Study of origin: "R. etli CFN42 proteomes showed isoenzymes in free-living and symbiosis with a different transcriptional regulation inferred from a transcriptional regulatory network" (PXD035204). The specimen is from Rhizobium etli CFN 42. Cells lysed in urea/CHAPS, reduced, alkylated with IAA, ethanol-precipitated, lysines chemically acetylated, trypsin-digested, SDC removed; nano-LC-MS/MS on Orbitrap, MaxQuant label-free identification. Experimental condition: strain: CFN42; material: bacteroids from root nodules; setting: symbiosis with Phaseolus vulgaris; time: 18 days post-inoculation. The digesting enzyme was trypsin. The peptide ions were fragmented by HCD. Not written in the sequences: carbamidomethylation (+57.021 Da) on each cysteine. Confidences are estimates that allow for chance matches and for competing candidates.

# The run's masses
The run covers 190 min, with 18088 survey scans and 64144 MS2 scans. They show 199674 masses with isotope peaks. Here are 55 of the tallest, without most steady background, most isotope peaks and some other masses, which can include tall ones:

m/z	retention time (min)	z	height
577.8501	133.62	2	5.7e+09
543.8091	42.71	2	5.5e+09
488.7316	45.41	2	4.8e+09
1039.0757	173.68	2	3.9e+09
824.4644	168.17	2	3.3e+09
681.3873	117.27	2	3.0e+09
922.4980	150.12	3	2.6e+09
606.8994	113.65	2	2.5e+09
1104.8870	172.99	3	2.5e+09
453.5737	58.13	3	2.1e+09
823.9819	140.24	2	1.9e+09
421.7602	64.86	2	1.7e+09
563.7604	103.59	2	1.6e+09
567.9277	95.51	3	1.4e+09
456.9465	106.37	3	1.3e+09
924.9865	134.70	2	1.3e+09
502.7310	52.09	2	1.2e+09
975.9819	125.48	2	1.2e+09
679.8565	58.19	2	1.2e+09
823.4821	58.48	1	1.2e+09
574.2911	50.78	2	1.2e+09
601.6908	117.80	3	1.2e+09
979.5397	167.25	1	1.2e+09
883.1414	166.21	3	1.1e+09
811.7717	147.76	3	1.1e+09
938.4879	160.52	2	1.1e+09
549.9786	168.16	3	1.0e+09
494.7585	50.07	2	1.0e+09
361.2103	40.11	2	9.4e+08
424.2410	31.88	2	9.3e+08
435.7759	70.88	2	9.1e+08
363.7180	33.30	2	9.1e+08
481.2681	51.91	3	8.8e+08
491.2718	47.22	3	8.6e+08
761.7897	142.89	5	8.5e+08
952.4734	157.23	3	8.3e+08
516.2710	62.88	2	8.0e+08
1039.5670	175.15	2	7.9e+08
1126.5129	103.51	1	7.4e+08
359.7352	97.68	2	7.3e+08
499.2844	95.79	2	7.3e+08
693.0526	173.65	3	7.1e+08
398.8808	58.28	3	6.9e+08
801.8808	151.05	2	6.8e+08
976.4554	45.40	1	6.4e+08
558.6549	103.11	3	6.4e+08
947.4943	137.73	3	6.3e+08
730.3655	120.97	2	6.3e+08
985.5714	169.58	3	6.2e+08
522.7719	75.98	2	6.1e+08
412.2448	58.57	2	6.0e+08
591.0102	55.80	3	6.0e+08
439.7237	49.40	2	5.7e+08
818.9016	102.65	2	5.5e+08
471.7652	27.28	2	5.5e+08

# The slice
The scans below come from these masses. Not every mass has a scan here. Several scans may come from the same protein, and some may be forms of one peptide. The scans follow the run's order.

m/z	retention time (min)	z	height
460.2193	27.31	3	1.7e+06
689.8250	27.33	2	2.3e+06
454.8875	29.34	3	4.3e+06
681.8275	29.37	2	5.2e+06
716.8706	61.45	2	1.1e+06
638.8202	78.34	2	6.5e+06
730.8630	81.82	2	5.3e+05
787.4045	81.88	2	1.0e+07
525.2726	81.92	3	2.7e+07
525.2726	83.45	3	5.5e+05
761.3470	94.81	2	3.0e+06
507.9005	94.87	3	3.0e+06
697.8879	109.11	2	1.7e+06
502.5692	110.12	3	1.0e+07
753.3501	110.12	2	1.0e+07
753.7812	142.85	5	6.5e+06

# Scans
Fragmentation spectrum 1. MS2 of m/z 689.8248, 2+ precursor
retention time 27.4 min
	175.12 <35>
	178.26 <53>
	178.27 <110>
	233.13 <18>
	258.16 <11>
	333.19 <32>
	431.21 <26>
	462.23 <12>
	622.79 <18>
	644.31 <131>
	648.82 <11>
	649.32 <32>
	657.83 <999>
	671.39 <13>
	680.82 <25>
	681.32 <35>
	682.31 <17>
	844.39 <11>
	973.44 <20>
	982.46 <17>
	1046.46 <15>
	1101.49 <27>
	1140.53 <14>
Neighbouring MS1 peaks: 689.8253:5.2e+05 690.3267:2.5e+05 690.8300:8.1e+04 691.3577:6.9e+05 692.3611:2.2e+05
Match: M(+15.99)LQENREEASR (prob. 0.90)
Fragment annotation: 175.12 = y1+, 233.13 = a2+, 333.19 = y3+, 431.21 = y7++, 462.23 = y4+, 657.83 = precursor-CH4SO++, 680.82 = precursor-H2O++, 681.32 = precursor-NH3++, 844.39 = y7-NH3+, 973.44 = y8-NH3+, 982.46 = b8-CH4SO+, 1046.46 = b8+, 1101.49 = y9-NH3+, 1140.53 = b10-CH4SO+

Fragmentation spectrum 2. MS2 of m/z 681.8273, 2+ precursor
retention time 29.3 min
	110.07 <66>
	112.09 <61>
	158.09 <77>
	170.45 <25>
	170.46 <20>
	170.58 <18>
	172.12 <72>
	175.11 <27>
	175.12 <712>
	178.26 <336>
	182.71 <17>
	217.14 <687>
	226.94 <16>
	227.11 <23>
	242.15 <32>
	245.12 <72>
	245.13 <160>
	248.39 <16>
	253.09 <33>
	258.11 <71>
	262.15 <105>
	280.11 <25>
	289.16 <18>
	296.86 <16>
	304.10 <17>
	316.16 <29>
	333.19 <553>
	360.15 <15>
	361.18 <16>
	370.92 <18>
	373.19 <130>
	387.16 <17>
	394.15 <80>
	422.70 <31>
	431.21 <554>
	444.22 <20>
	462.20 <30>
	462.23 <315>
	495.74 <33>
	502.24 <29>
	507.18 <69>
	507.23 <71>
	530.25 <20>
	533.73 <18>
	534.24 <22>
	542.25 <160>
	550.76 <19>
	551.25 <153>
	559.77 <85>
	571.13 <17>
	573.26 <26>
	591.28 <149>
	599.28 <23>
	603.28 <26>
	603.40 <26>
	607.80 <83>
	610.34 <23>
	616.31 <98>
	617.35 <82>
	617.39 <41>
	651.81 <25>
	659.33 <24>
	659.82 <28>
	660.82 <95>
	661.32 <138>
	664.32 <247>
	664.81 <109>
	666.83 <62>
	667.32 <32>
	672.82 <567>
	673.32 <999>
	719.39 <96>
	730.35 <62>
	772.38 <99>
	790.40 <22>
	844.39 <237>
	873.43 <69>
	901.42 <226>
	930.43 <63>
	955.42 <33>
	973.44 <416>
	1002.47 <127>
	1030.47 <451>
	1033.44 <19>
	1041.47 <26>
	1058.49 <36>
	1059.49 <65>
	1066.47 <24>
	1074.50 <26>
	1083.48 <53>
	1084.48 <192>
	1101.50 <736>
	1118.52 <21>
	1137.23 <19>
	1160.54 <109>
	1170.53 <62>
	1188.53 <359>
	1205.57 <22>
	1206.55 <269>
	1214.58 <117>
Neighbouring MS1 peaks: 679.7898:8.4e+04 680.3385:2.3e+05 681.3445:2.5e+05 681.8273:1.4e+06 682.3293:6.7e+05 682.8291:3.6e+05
Against scan 1, the neutral mass is about 15.99 Da lighter. Recurring here: that scan's y1+, y3+, y4+ and y7++. Moved by the same mass: scan 1's b8+ to 1030.47.
Match: MLQENREEASR (prob. 0.99)
Fragment annotation: 112.09 = Imm-R-NH3, 158.09 = y1-NH3+, 175.12 = y1+, 217.14 = a2+, 242.15 = internal LQ, 245.12 = y2-NH3+, 245.13 = b2+, 258.11 = internal QE, 262.15 = y2+, 316.16 = y3-NH3+, 333.19 = y3+, 373.19 = b3+, 422.70 = y7-NH3++, 431.21 = y7++, 444.22 = y4-H2O+, 462.23 = y4+, 495.74 = y8++, 502.24 = b4+, 542.25 = b9-H2O++, 550.76 = y9-H2O++, 551.25 = b9++, 559.77 = y9++, 573.26 = y5-H2O+, 591.28 = y5+, 607.80 = y10-NH3++, 616.31 = y10++, 672.82 = precursor-H2O++, 673.32 = precursor-NH3++, 730.35 = y6-NH3+, 772.38 = b6+, 844.39 = y7-NH3+, 873.43 = a7+, 901.42 = b7+, 973.44 = y8-NH3+, 1002.47 = a8+, 1030.47 = b8+, 1084.48 = b9-NH3+, 1101.50 = b9+, 1118.52 = y9+, 1160.54 = a10+, 1170.53 = b10-H2O+, 1188.53 = b10+, 1214.58 = y10-NH3+

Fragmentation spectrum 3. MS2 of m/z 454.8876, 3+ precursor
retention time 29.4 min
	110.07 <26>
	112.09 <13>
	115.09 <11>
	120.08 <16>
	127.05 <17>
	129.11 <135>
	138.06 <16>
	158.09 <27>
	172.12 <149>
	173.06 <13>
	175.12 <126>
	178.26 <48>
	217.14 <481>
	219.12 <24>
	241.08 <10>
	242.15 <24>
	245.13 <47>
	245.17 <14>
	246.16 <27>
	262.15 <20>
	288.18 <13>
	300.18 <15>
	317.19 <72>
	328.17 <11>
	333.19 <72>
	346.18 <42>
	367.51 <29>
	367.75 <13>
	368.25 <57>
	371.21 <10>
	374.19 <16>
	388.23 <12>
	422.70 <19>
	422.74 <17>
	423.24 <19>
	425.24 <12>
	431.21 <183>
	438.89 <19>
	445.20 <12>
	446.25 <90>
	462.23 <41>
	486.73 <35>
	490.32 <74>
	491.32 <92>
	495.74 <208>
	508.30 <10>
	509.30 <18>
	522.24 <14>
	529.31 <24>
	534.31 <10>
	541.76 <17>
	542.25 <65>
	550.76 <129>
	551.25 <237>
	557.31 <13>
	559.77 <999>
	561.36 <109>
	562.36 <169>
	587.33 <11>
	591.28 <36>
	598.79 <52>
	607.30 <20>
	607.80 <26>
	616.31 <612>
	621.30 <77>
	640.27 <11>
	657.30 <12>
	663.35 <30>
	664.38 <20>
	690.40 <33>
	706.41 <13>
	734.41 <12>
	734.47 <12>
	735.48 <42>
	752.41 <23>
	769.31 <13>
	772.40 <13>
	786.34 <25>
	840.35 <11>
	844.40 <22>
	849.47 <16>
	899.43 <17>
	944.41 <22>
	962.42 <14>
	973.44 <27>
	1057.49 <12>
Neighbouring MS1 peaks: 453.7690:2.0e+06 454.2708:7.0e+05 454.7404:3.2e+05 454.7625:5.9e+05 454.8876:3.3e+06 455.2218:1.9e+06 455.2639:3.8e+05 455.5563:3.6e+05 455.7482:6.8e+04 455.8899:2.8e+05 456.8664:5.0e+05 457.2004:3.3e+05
The same neutral mass as scan 2, at another charge and at about the same time. Shared peaks include that scan's y2+, y3+, y4+, y5+, y7++, y8++, y9++ and y10++.
Match: MLQENREEASR (prob. 0.99)
Fragment annotation: 112.09 = Imm-R-NH3, 158.09 = y1-NH3+, 175.12 = y1+, 217.14 = a2+, 242.15 = internal LQ, 245.13 = b2+, 262.15 = y2+, 333.19 = y3+, 374.19 = y6++, 422.70 = y7-NH3++, 431.21 = y7++, 445.20 = y4-NH3+, 462.23 = y4+, 486.73 = y8-H2O++, 495.74 = y8++, 542.25 = b9-H2O++, 550.76 = y9-H2O++, 551.25 = b9++, 559.77 = y9++, 591.28 = y5+, 607.30 = y10-H2O++, 607.80 = y10-NH3++, 616.31 = y10++, 844.40 = y7-NH3+, 973.44 = y8-NH3+

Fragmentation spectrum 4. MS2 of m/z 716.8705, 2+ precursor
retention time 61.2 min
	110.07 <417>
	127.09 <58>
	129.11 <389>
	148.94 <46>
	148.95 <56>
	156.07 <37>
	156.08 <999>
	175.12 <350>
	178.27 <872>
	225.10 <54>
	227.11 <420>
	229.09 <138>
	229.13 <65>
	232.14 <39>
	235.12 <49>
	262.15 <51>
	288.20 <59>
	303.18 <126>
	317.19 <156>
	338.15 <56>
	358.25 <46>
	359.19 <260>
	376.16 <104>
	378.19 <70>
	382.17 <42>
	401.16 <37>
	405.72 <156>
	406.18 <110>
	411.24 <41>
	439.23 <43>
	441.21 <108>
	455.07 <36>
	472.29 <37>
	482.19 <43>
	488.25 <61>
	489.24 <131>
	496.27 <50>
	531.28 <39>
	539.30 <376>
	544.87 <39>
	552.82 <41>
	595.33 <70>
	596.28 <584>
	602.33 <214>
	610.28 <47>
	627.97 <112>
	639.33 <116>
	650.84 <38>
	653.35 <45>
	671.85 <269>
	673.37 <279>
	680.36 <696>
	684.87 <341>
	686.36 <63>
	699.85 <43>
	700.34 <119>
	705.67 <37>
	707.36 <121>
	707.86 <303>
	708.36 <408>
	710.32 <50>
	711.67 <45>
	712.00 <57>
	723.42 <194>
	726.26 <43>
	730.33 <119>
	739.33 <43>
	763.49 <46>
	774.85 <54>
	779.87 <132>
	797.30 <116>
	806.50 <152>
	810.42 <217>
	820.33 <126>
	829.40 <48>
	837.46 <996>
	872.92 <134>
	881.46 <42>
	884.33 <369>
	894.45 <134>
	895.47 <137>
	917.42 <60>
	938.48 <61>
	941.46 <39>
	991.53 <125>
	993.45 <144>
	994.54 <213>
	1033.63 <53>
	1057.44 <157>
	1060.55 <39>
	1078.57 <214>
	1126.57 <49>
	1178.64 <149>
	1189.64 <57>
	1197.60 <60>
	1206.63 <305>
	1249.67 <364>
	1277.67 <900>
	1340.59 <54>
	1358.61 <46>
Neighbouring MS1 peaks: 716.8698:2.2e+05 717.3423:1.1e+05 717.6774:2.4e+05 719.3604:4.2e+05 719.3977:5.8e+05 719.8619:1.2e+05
Match: RLGPDALNPGSQAH (prob. 0.99)
Fragment annotation: 110.07 = Imm-H, 156.08 = y1+, 227.11 = y2+, 338.15 = y3-NH3+, 441.21 = internal PGSQA, 496.27 = b10++, 531.28 = b11-NH3++, 539.30 = b5+, 596.28 = y6+, 639.33 = b13++, 707.86 = precursor-H2O++, 708.36 = precursor-NH3++, 710.32 = y7+, 723.42 = b7+, 837.46 = b8+, 894.45 = y9+, 991.53 = b10+, 1060.55 = b11-H2O+, 1078.57 = b11+, 1178.64 = a12+, 1206.63 = b12+, 1249.67 = a13+, 1277.67 = b13+

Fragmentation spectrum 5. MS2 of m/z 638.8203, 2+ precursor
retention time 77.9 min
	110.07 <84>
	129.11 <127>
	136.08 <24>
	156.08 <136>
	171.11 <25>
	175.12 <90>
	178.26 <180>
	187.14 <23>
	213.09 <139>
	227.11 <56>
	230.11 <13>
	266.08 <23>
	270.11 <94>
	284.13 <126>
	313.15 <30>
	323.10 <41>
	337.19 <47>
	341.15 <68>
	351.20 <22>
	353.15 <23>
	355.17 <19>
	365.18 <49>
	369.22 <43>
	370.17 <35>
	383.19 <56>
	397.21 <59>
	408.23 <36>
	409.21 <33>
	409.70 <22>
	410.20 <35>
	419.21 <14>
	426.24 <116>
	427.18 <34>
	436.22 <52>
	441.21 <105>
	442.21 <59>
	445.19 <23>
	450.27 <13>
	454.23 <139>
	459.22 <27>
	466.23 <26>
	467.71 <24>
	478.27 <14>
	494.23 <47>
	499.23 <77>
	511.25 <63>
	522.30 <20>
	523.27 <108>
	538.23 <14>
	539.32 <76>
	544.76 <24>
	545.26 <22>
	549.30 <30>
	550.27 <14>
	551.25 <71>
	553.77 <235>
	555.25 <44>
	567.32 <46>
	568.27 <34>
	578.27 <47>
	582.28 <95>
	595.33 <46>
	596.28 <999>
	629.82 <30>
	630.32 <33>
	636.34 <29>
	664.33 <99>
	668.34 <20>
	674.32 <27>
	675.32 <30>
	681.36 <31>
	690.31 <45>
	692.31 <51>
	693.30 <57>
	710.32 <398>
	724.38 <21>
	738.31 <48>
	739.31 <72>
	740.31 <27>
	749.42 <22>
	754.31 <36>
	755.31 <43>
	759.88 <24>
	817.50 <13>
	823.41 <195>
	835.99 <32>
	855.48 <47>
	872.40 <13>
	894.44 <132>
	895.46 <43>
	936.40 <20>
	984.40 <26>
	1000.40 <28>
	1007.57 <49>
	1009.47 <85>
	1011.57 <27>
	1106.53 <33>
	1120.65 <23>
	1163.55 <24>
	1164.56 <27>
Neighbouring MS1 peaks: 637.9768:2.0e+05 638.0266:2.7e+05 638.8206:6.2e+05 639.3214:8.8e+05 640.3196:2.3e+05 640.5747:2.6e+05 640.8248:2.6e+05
Relative to scan 4, the neutral mass is about 156.10 Da lighter. Recurring here: scan 4's y1+, y2+, y6+, y7+ and y9+. Shifted by that mass: scan 4's b5+ to 383.19 (b4+ here), b7+ to 567.32 (b6+ here), b8+ to 681.36 (b7+ here).
Match: LGPDALNPGSQAH (prob. 0.99)
Fragment annotation: 110.07 = Imm-H, 156.08 = y1+, 171.11 = b2+, 213.09 = internal PD, 227.11 = y2+, 270.11 = internal GPD, 284.13 = internal PDA, 341.15 = internal GPDA, 355.17 = y3+, 365.18 = b4-H2O+, 370.17 = internal PGSQ, 383.19 = b4+, 397.21 = internal PDAL, 426.24 = a5+, 436.22 = b5-H2O+, 441.21 = internal PGSQA, 442.21 = y4+, 454.23 = b5+, 499.23 = y5+, 511.25 = internal PDALN, 539.32 = a6+, 544.76 = y11-H2O++, 545.26 = y11-NH3++, 549.30 = b6-H2O+, 553.77 = y11++, 567.32 = b6+, 578.27 = y6-H2O+, 582.28 = y12++, 596.28 = y6+, 629.82 = precursor-H2O++, 630.32 = precursor-H2O++ iso1, 664.33 = b7-NH3+, 681.36 = b7+, 692.31 = y7-H2O+, 693.30 = y7-NH3+, 710.32 = y7+, 823.41 = y8+, 894.44 = y9+, 1009.47 = y10+, 1106.53 = y11+, 1163.55 = y12+, 1164.56 = y12+ iso1

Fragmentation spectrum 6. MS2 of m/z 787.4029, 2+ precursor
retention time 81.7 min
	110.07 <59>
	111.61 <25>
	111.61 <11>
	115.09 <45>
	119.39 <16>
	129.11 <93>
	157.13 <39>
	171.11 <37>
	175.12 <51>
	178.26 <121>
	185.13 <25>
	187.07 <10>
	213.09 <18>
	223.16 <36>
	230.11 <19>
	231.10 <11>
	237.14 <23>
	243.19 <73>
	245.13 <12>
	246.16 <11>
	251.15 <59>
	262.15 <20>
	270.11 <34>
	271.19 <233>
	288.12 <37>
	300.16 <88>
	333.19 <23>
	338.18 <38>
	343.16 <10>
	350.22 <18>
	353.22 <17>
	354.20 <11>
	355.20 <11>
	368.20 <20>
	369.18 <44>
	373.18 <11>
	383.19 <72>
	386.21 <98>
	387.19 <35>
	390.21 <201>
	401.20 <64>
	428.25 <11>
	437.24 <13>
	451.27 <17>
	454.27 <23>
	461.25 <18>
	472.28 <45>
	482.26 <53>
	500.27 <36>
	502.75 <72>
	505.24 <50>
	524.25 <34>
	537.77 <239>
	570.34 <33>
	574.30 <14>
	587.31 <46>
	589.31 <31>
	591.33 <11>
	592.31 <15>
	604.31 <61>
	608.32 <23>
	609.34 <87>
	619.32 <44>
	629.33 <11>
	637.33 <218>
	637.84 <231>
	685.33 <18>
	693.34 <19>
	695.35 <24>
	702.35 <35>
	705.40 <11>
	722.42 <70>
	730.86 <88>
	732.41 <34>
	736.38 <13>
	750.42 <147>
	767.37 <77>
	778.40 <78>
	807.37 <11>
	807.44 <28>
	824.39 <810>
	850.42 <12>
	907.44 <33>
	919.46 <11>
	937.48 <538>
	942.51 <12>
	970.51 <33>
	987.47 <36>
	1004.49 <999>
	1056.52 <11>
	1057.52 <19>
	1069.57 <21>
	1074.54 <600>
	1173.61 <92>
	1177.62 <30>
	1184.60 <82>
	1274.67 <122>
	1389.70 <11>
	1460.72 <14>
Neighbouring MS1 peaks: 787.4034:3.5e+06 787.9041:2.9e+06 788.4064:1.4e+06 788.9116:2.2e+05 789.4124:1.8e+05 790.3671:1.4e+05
Match: IGETVHLGYVDQSR (prob. 0.99)
Fragment annotation: 110.07 = Imm-H, 171.11 = b2+, 175.12 = y1+, 187.07 = internal GE, 213.09 = internal ET-H2O, 223.16 = internal HL-CO, 231.10 = internal ET, 237.14 = internal VH, 245.13 = y2-NH3+, 251.15 = internal HL, 262.15 = y2+, 270.11 = internal GET-H2O, 288.12 = internal GET, 300.16 = b3+, 338.18 = internal TVH, 343.16 = internal VDQ, 350.22 = internal VHL, 373.18 = y3-NH3+, 383.19 = b4-H2O+, 387.19 = internal GETV, 390.21 = y3+, 401.20 = b4+, 451.27 = internal TVHL, 472.28 = a5+, 482.26 = b5-H2O+, 500.27 = b5+, 505.24 = y4+, 537.77 = y9++, 587.31 = y10++, 604.31 = y5+, 609.34 = a6+, 619.32 = b6-H2O+, 637.33 = b6+, 693.34 = y12-H2O++, 702.35 = y12++, 722.42 = a7+, 730.86 = y13++, 732.41 = b7-H2O+, 750.42 = b7+, 767.37 = y6+, 778.40 = precursor-H2O++, 807.37 = y7-NH3+, 807.44 = b8+, 824.39 = y7+, 919.46 = y8-H2O+, 937.48 = y8+, 942.51 = a9+, 970.51 = b9+, 1056.52 = y9-H2O+, 1057.52 = y9-NH3+, 1069.57 = b10+, 1074.54 = y9+, 1173.61 = y10+, 1184.60 = b11+, 1460.72 = y13+

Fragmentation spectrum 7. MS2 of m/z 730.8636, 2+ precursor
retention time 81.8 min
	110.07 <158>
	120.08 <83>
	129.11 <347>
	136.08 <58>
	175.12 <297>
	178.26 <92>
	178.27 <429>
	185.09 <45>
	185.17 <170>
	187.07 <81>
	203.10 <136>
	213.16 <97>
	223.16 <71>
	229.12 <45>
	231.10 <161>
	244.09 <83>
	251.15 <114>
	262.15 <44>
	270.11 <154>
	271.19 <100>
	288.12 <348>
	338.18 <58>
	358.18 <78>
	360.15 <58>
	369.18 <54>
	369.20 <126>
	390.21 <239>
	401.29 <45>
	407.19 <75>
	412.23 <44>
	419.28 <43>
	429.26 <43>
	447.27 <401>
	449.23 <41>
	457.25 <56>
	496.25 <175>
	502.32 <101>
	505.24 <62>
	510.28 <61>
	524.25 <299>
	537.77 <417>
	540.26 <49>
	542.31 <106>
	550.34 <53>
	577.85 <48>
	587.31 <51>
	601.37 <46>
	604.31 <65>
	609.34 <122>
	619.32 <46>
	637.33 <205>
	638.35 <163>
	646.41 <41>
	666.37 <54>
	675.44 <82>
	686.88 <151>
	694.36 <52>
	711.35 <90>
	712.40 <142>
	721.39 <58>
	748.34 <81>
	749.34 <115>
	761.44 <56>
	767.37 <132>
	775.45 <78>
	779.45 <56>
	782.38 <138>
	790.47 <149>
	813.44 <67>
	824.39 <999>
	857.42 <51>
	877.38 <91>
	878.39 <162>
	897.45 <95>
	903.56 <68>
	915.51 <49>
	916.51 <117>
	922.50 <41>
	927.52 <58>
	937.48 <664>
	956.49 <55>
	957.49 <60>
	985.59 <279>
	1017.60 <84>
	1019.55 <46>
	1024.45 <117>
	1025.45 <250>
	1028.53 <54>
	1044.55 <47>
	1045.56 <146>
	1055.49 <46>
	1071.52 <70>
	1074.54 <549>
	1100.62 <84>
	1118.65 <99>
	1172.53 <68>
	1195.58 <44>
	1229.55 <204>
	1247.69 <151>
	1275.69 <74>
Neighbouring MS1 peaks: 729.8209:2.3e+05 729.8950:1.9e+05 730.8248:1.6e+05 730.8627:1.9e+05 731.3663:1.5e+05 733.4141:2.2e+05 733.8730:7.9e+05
Compared with scan 6, this peptide measures about 113.08 Da lighter. Shared peaks include that scan's y4+, y5+, y6+, y7+, y8+, y9+, y9++ and y10++. Moved by the same mass: that scan's b3+ to 187.07 (b2+ here), b4+ to 288.12 (b3+ here), b6+ to 524.25 (b5+ here), b7+ to 637.33 (b6+ here), b8+ to 694.36 (b7+ here).
Match: GETVHLGYVDQSR (prob. 0.99)
Fragment annotation: 110.07 = Imm-H, 136.08 = Imm-Y, 175.12 = y1+, 187.07 = b2+, 262.15 = y2+, 270.11 = b3-H2O+, 288.12 = b3+, 338.18 = internal TVH, 369.18 = b4-H2O+, 390.21 = y3+, 496.25 = a5+, 505.24 = y4+, 524.25 = b5+, 537.77 = y9++, 587.31 = y10++, 604.31 = y5+, 609.34 = a6+, 619.32 = b6-H2O+, 637.33 = b6+, 694.36 = b7+, 767.37 = y6+, 824.39 = y7+, 857.42 = b8+, 937.48 = y8+, 956.49 = b9+, 957.49 = b9+ iso1, 1071.52 = b10+, 1074.54 = y9+

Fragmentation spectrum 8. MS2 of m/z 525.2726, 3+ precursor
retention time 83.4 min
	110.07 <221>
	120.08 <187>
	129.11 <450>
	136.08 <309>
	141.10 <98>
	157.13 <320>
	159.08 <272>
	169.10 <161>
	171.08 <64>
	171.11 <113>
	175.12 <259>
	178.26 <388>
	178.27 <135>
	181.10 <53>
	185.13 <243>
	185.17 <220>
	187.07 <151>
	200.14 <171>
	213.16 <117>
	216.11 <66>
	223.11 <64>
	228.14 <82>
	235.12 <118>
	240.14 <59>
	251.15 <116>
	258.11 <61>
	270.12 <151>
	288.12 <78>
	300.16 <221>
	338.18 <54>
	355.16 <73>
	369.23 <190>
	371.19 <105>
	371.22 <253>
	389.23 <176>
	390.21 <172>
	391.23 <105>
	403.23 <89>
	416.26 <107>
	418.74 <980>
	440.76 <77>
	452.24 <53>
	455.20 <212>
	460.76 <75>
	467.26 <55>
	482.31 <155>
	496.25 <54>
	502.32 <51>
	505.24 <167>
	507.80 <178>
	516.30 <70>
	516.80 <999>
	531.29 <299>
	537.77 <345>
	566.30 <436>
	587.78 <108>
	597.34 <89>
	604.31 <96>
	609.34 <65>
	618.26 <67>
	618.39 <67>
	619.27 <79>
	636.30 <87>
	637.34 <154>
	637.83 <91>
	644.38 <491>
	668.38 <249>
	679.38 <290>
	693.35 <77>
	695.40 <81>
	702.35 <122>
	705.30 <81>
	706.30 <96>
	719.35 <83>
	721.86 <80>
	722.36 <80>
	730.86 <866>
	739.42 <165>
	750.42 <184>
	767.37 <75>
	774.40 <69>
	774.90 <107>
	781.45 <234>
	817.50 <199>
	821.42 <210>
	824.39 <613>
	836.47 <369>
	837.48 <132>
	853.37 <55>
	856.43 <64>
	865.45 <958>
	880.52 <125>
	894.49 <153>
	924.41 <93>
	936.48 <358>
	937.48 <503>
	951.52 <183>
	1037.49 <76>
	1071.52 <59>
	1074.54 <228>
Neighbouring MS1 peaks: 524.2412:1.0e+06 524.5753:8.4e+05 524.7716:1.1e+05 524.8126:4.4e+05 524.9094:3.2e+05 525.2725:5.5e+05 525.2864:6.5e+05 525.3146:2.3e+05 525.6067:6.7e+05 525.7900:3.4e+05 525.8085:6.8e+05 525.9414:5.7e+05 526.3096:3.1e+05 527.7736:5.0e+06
The same neutral mass as scan 6, at another charge, but 2 min later. Recurring here: scan 6's y5+, y6+, y7+, y8+, y9+, y9++, y12++ and y13++.
Match: IGETVHLGYVDQSR (prob. 0.99)
Fragment annotation: 110.07 = Imm-H, 136.08 = Imm-Y, 171.11 = b2+, 175.12 = y1+, 288.12 = internal GET, 300.16 = b3+, 338.18 = internal TVH, 390.21 = y3+, 505.24 = y4+, 537.77 = y9++, 604.31 = y5+, 609.34 = a6+, 637.34 = b6+, 637.83 = y11++, 693.35 = y12-H2O++, 702.35 = y12++, 721.86 = y13-H2O++, 722.36 = y13-H2O++ iso1, 730.86 = y13++, 750.42 = b7+, 767.37 = y6+, 824.39 = y7+, 937.48 = y8+, 1074.54 = y9+
Probably mixed in: LADALYVER, 2+, precursor 525.29. Ions: 185.13 = b2+, 371.19 = b4+, 403.23 = y3+, 566.30 = y4+, 679.38 = y5+, 865.45 = y7+, 936.48 = y8+

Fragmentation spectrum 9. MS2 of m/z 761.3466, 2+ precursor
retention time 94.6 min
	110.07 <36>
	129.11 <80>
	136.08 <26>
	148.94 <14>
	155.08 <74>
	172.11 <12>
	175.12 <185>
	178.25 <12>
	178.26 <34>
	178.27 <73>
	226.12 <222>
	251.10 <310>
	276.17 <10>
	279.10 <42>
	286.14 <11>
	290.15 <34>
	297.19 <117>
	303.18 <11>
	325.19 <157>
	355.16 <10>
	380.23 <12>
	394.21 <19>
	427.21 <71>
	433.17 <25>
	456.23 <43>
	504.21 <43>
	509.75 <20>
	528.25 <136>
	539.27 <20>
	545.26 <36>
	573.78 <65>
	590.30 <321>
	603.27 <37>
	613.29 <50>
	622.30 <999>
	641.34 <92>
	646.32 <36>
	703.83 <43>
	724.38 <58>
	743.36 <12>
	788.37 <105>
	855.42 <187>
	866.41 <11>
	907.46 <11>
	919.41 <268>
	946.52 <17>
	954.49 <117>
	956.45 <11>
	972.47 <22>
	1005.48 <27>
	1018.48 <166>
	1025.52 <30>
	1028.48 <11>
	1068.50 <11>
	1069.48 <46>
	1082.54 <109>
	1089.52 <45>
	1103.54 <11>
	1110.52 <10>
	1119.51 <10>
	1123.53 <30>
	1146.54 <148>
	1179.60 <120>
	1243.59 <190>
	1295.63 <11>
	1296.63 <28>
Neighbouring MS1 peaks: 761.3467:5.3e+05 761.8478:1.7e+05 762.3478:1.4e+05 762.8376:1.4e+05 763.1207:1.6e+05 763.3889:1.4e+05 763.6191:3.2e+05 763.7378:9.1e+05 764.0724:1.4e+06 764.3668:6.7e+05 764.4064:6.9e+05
Match: DYPGAVMM(+15.99)ITHDR (prob. 0.95)
Fragment annotation: 110.07 = Imm-H, 136.08 = Imm-Y, 155.08 = internal PG, 175.12 = y1+, 226.12 = internal PGA, 251.10 = a2+, 279.10 = b2+, 290.15 = y2+, 325.19 = internal PGAV, 427.21 = y3+, 433.17 = b4+, 456.23 = internal PGAVM, 504.21 = b5+, 509.75 = y8++, 528.25 = y4+, 545.26 = y9++, 573.78 = y10++, 590.30 = y11-CH4SO++, 613.29 = y11-H2O++, 622.30 = y11++, 641.34 = y5+, 703.83 = y12++, 724.38 = y6-CH4SO+, 788.37 = y6+, 855.42 = y7-CH4SO+, 919.41 = y7+, 954.49 = y8-CH4SO+, 1018.48 = y8+, 1025.52 = y9-CH4SO+, 1082.54 = y10-CH4SO+, 1089.52 = y9+, 1146.54 = y10+, 1179.60 = y11-CH4SO+, 1243.59 = y11+

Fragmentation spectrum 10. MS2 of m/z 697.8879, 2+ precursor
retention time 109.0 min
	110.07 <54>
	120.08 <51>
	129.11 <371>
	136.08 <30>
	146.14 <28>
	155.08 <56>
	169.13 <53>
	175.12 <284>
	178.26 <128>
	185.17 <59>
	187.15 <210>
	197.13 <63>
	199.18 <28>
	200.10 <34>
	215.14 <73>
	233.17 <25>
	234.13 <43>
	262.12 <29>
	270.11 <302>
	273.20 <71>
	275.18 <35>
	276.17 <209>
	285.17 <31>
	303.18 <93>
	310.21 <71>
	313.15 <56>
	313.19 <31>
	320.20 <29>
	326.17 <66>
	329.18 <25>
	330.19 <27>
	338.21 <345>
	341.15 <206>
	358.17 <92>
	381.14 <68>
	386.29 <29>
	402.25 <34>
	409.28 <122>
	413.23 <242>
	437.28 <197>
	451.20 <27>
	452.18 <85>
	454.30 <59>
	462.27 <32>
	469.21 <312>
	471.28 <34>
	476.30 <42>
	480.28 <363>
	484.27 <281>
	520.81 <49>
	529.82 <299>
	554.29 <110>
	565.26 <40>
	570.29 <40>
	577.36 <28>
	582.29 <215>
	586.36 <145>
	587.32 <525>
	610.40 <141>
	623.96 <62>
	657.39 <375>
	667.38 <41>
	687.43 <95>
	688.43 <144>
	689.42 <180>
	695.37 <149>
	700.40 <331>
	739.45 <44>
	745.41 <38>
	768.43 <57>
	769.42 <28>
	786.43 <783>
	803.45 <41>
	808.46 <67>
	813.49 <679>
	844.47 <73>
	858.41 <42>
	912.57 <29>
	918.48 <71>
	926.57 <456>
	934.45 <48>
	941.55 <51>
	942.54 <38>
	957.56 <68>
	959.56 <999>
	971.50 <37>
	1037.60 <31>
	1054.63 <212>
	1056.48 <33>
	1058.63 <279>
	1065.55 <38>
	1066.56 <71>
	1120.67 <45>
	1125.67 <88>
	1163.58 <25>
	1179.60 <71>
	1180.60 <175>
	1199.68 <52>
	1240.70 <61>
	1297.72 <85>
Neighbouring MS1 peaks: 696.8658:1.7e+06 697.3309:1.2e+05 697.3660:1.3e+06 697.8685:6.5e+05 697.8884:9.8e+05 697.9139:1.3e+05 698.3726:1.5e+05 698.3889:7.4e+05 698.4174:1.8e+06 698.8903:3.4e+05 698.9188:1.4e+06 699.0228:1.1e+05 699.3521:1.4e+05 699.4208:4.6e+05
Match: PGDAQIIIPVSER (prob. 0.99)
Fragment annotation: 155.08 = b2+, 175.12 = y1+, 270.11 = b3+, 310.21 = internal IPV, 313.15 = a4+, 313.19 = internal AQI, 341.15 = b4+, 451.20 = b5-H2O+, 452.18 = b5-NH3+, 469.21 = b5+, 554.29 = a6+, 565.26 = b6-NH3+, 570.29 = y5-NH3+, 582.29 = b6+, 587.32 = y5+, 667.38 = a7+, 695.37 = b7+, 700.40 = y6+, 808.46 = b8+, 813.49 = y7+, 926.57 = y8+, 1037.60 = y9-NH3+, 1054.63 = y9+, 1125.67 = y10+, 1240.70 = y11+, 1297.72 = y12+

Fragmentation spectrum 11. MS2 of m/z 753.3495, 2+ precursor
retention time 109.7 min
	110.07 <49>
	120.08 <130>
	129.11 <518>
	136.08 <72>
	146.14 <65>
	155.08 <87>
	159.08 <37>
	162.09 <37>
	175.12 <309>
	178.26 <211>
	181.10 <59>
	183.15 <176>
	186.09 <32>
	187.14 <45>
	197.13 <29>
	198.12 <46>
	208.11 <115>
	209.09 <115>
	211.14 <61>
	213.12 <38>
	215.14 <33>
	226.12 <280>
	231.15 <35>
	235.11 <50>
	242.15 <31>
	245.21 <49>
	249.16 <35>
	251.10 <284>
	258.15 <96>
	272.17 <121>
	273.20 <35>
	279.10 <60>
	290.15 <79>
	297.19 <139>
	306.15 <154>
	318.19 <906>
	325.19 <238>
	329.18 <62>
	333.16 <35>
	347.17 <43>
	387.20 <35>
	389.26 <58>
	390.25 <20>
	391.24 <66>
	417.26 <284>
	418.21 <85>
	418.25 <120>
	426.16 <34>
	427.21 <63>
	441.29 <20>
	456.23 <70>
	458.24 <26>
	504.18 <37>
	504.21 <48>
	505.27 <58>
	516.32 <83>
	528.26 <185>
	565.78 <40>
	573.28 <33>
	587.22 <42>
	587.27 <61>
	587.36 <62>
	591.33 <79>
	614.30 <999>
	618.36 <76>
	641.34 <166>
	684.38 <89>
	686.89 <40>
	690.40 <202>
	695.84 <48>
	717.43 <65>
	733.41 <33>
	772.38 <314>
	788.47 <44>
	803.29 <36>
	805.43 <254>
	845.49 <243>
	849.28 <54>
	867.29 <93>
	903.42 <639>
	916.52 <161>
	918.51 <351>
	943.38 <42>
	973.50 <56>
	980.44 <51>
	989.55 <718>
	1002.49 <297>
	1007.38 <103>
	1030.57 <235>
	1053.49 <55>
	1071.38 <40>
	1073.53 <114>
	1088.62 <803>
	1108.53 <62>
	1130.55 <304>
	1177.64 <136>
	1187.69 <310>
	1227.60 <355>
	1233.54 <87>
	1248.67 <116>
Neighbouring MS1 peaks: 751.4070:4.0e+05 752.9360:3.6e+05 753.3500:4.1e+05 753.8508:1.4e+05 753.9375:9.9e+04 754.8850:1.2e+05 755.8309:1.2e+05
Against scan 9, this peptide measures about 15.99 Da lighter. The peaks in common include scan 9's b2+, b5+, y1+, y2+, y3+, y4+ and y5+. Moved by the same mass: scan 9's y6+ to 772.38, y7+ to 903.42, y8+ to 1002.49, y9+ to 1073.53, y10+ to 1130.55.
Match: DYPGAVMMITHDR (prob. 0.99)
Fragment annotation: 110.07 = Imm-H, 136.08 = Imm-Y, 175.12 = y1+, 226.12 = internal PGA, 251.10 = a2+, 279.10 = b2+, 290.15 = y2+, 325.19 = internal PGAV, 427.21 = y3+, 456.23 = internal PGAVM, 504.21 = b5+, 528.26 = y4+, 565.78 = y10++, 587.27 = internal PGAVMM, 614.30 = y11++, 641.34 = y5+, 695.84 = y12++, 772.38 = y6+, 903.42 = y7+, 1002.49 = y8+, 1073.53 = y9+, 1130.55 = y10+, 1227.60 = y11+

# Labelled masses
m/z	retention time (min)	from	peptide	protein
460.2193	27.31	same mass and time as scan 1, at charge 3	M(+15.99)LQENREEASR	ettA
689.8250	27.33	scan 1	M(+15.99)LQENREEASR	ettA
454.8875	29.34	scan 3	MLQENREEASR	ettA
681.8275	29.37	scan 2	MLQENREEASR	ettA
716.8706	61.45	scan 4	RLGPDALNPGSQAH	ettA
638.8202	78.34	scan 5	LGPDALNPGSQAH	ettA
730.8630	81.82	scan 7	GETVHLGYVDQSR	ettA
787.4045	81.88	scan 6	IGETVHLGYVDQSR	ettA
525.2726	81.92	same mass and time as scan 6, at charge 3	IGETVHLGYVDQSR	ettA
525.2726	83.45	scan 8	IGETVHLGYVDQSR	ettA
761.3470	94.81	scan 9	DYPGAVMM(+15.99)ITHDR	ettA
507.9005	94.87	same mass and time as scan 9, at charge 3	DYPGAVMM(+15.99)ITHDR	ettA
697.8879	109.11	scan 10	PGDAQIIIPVSER	ettA
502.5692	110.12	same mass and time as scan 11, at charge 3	DYPGAVMMITHDR	ettA
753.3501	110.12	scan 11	DYPGAVMMITHDR	ettA
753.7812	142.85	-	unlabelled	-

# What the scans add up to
- Scans 1, 2, 3, 4, 5, 6, 7, 8, 9, 10 and 11: 7 peptides of Energy-dependent translational throttle protein EttA (ettA, Q2K695). These scans cover residues 201-213, 249-259, 300-312, 376-389 and 531-544 of its 549 residues.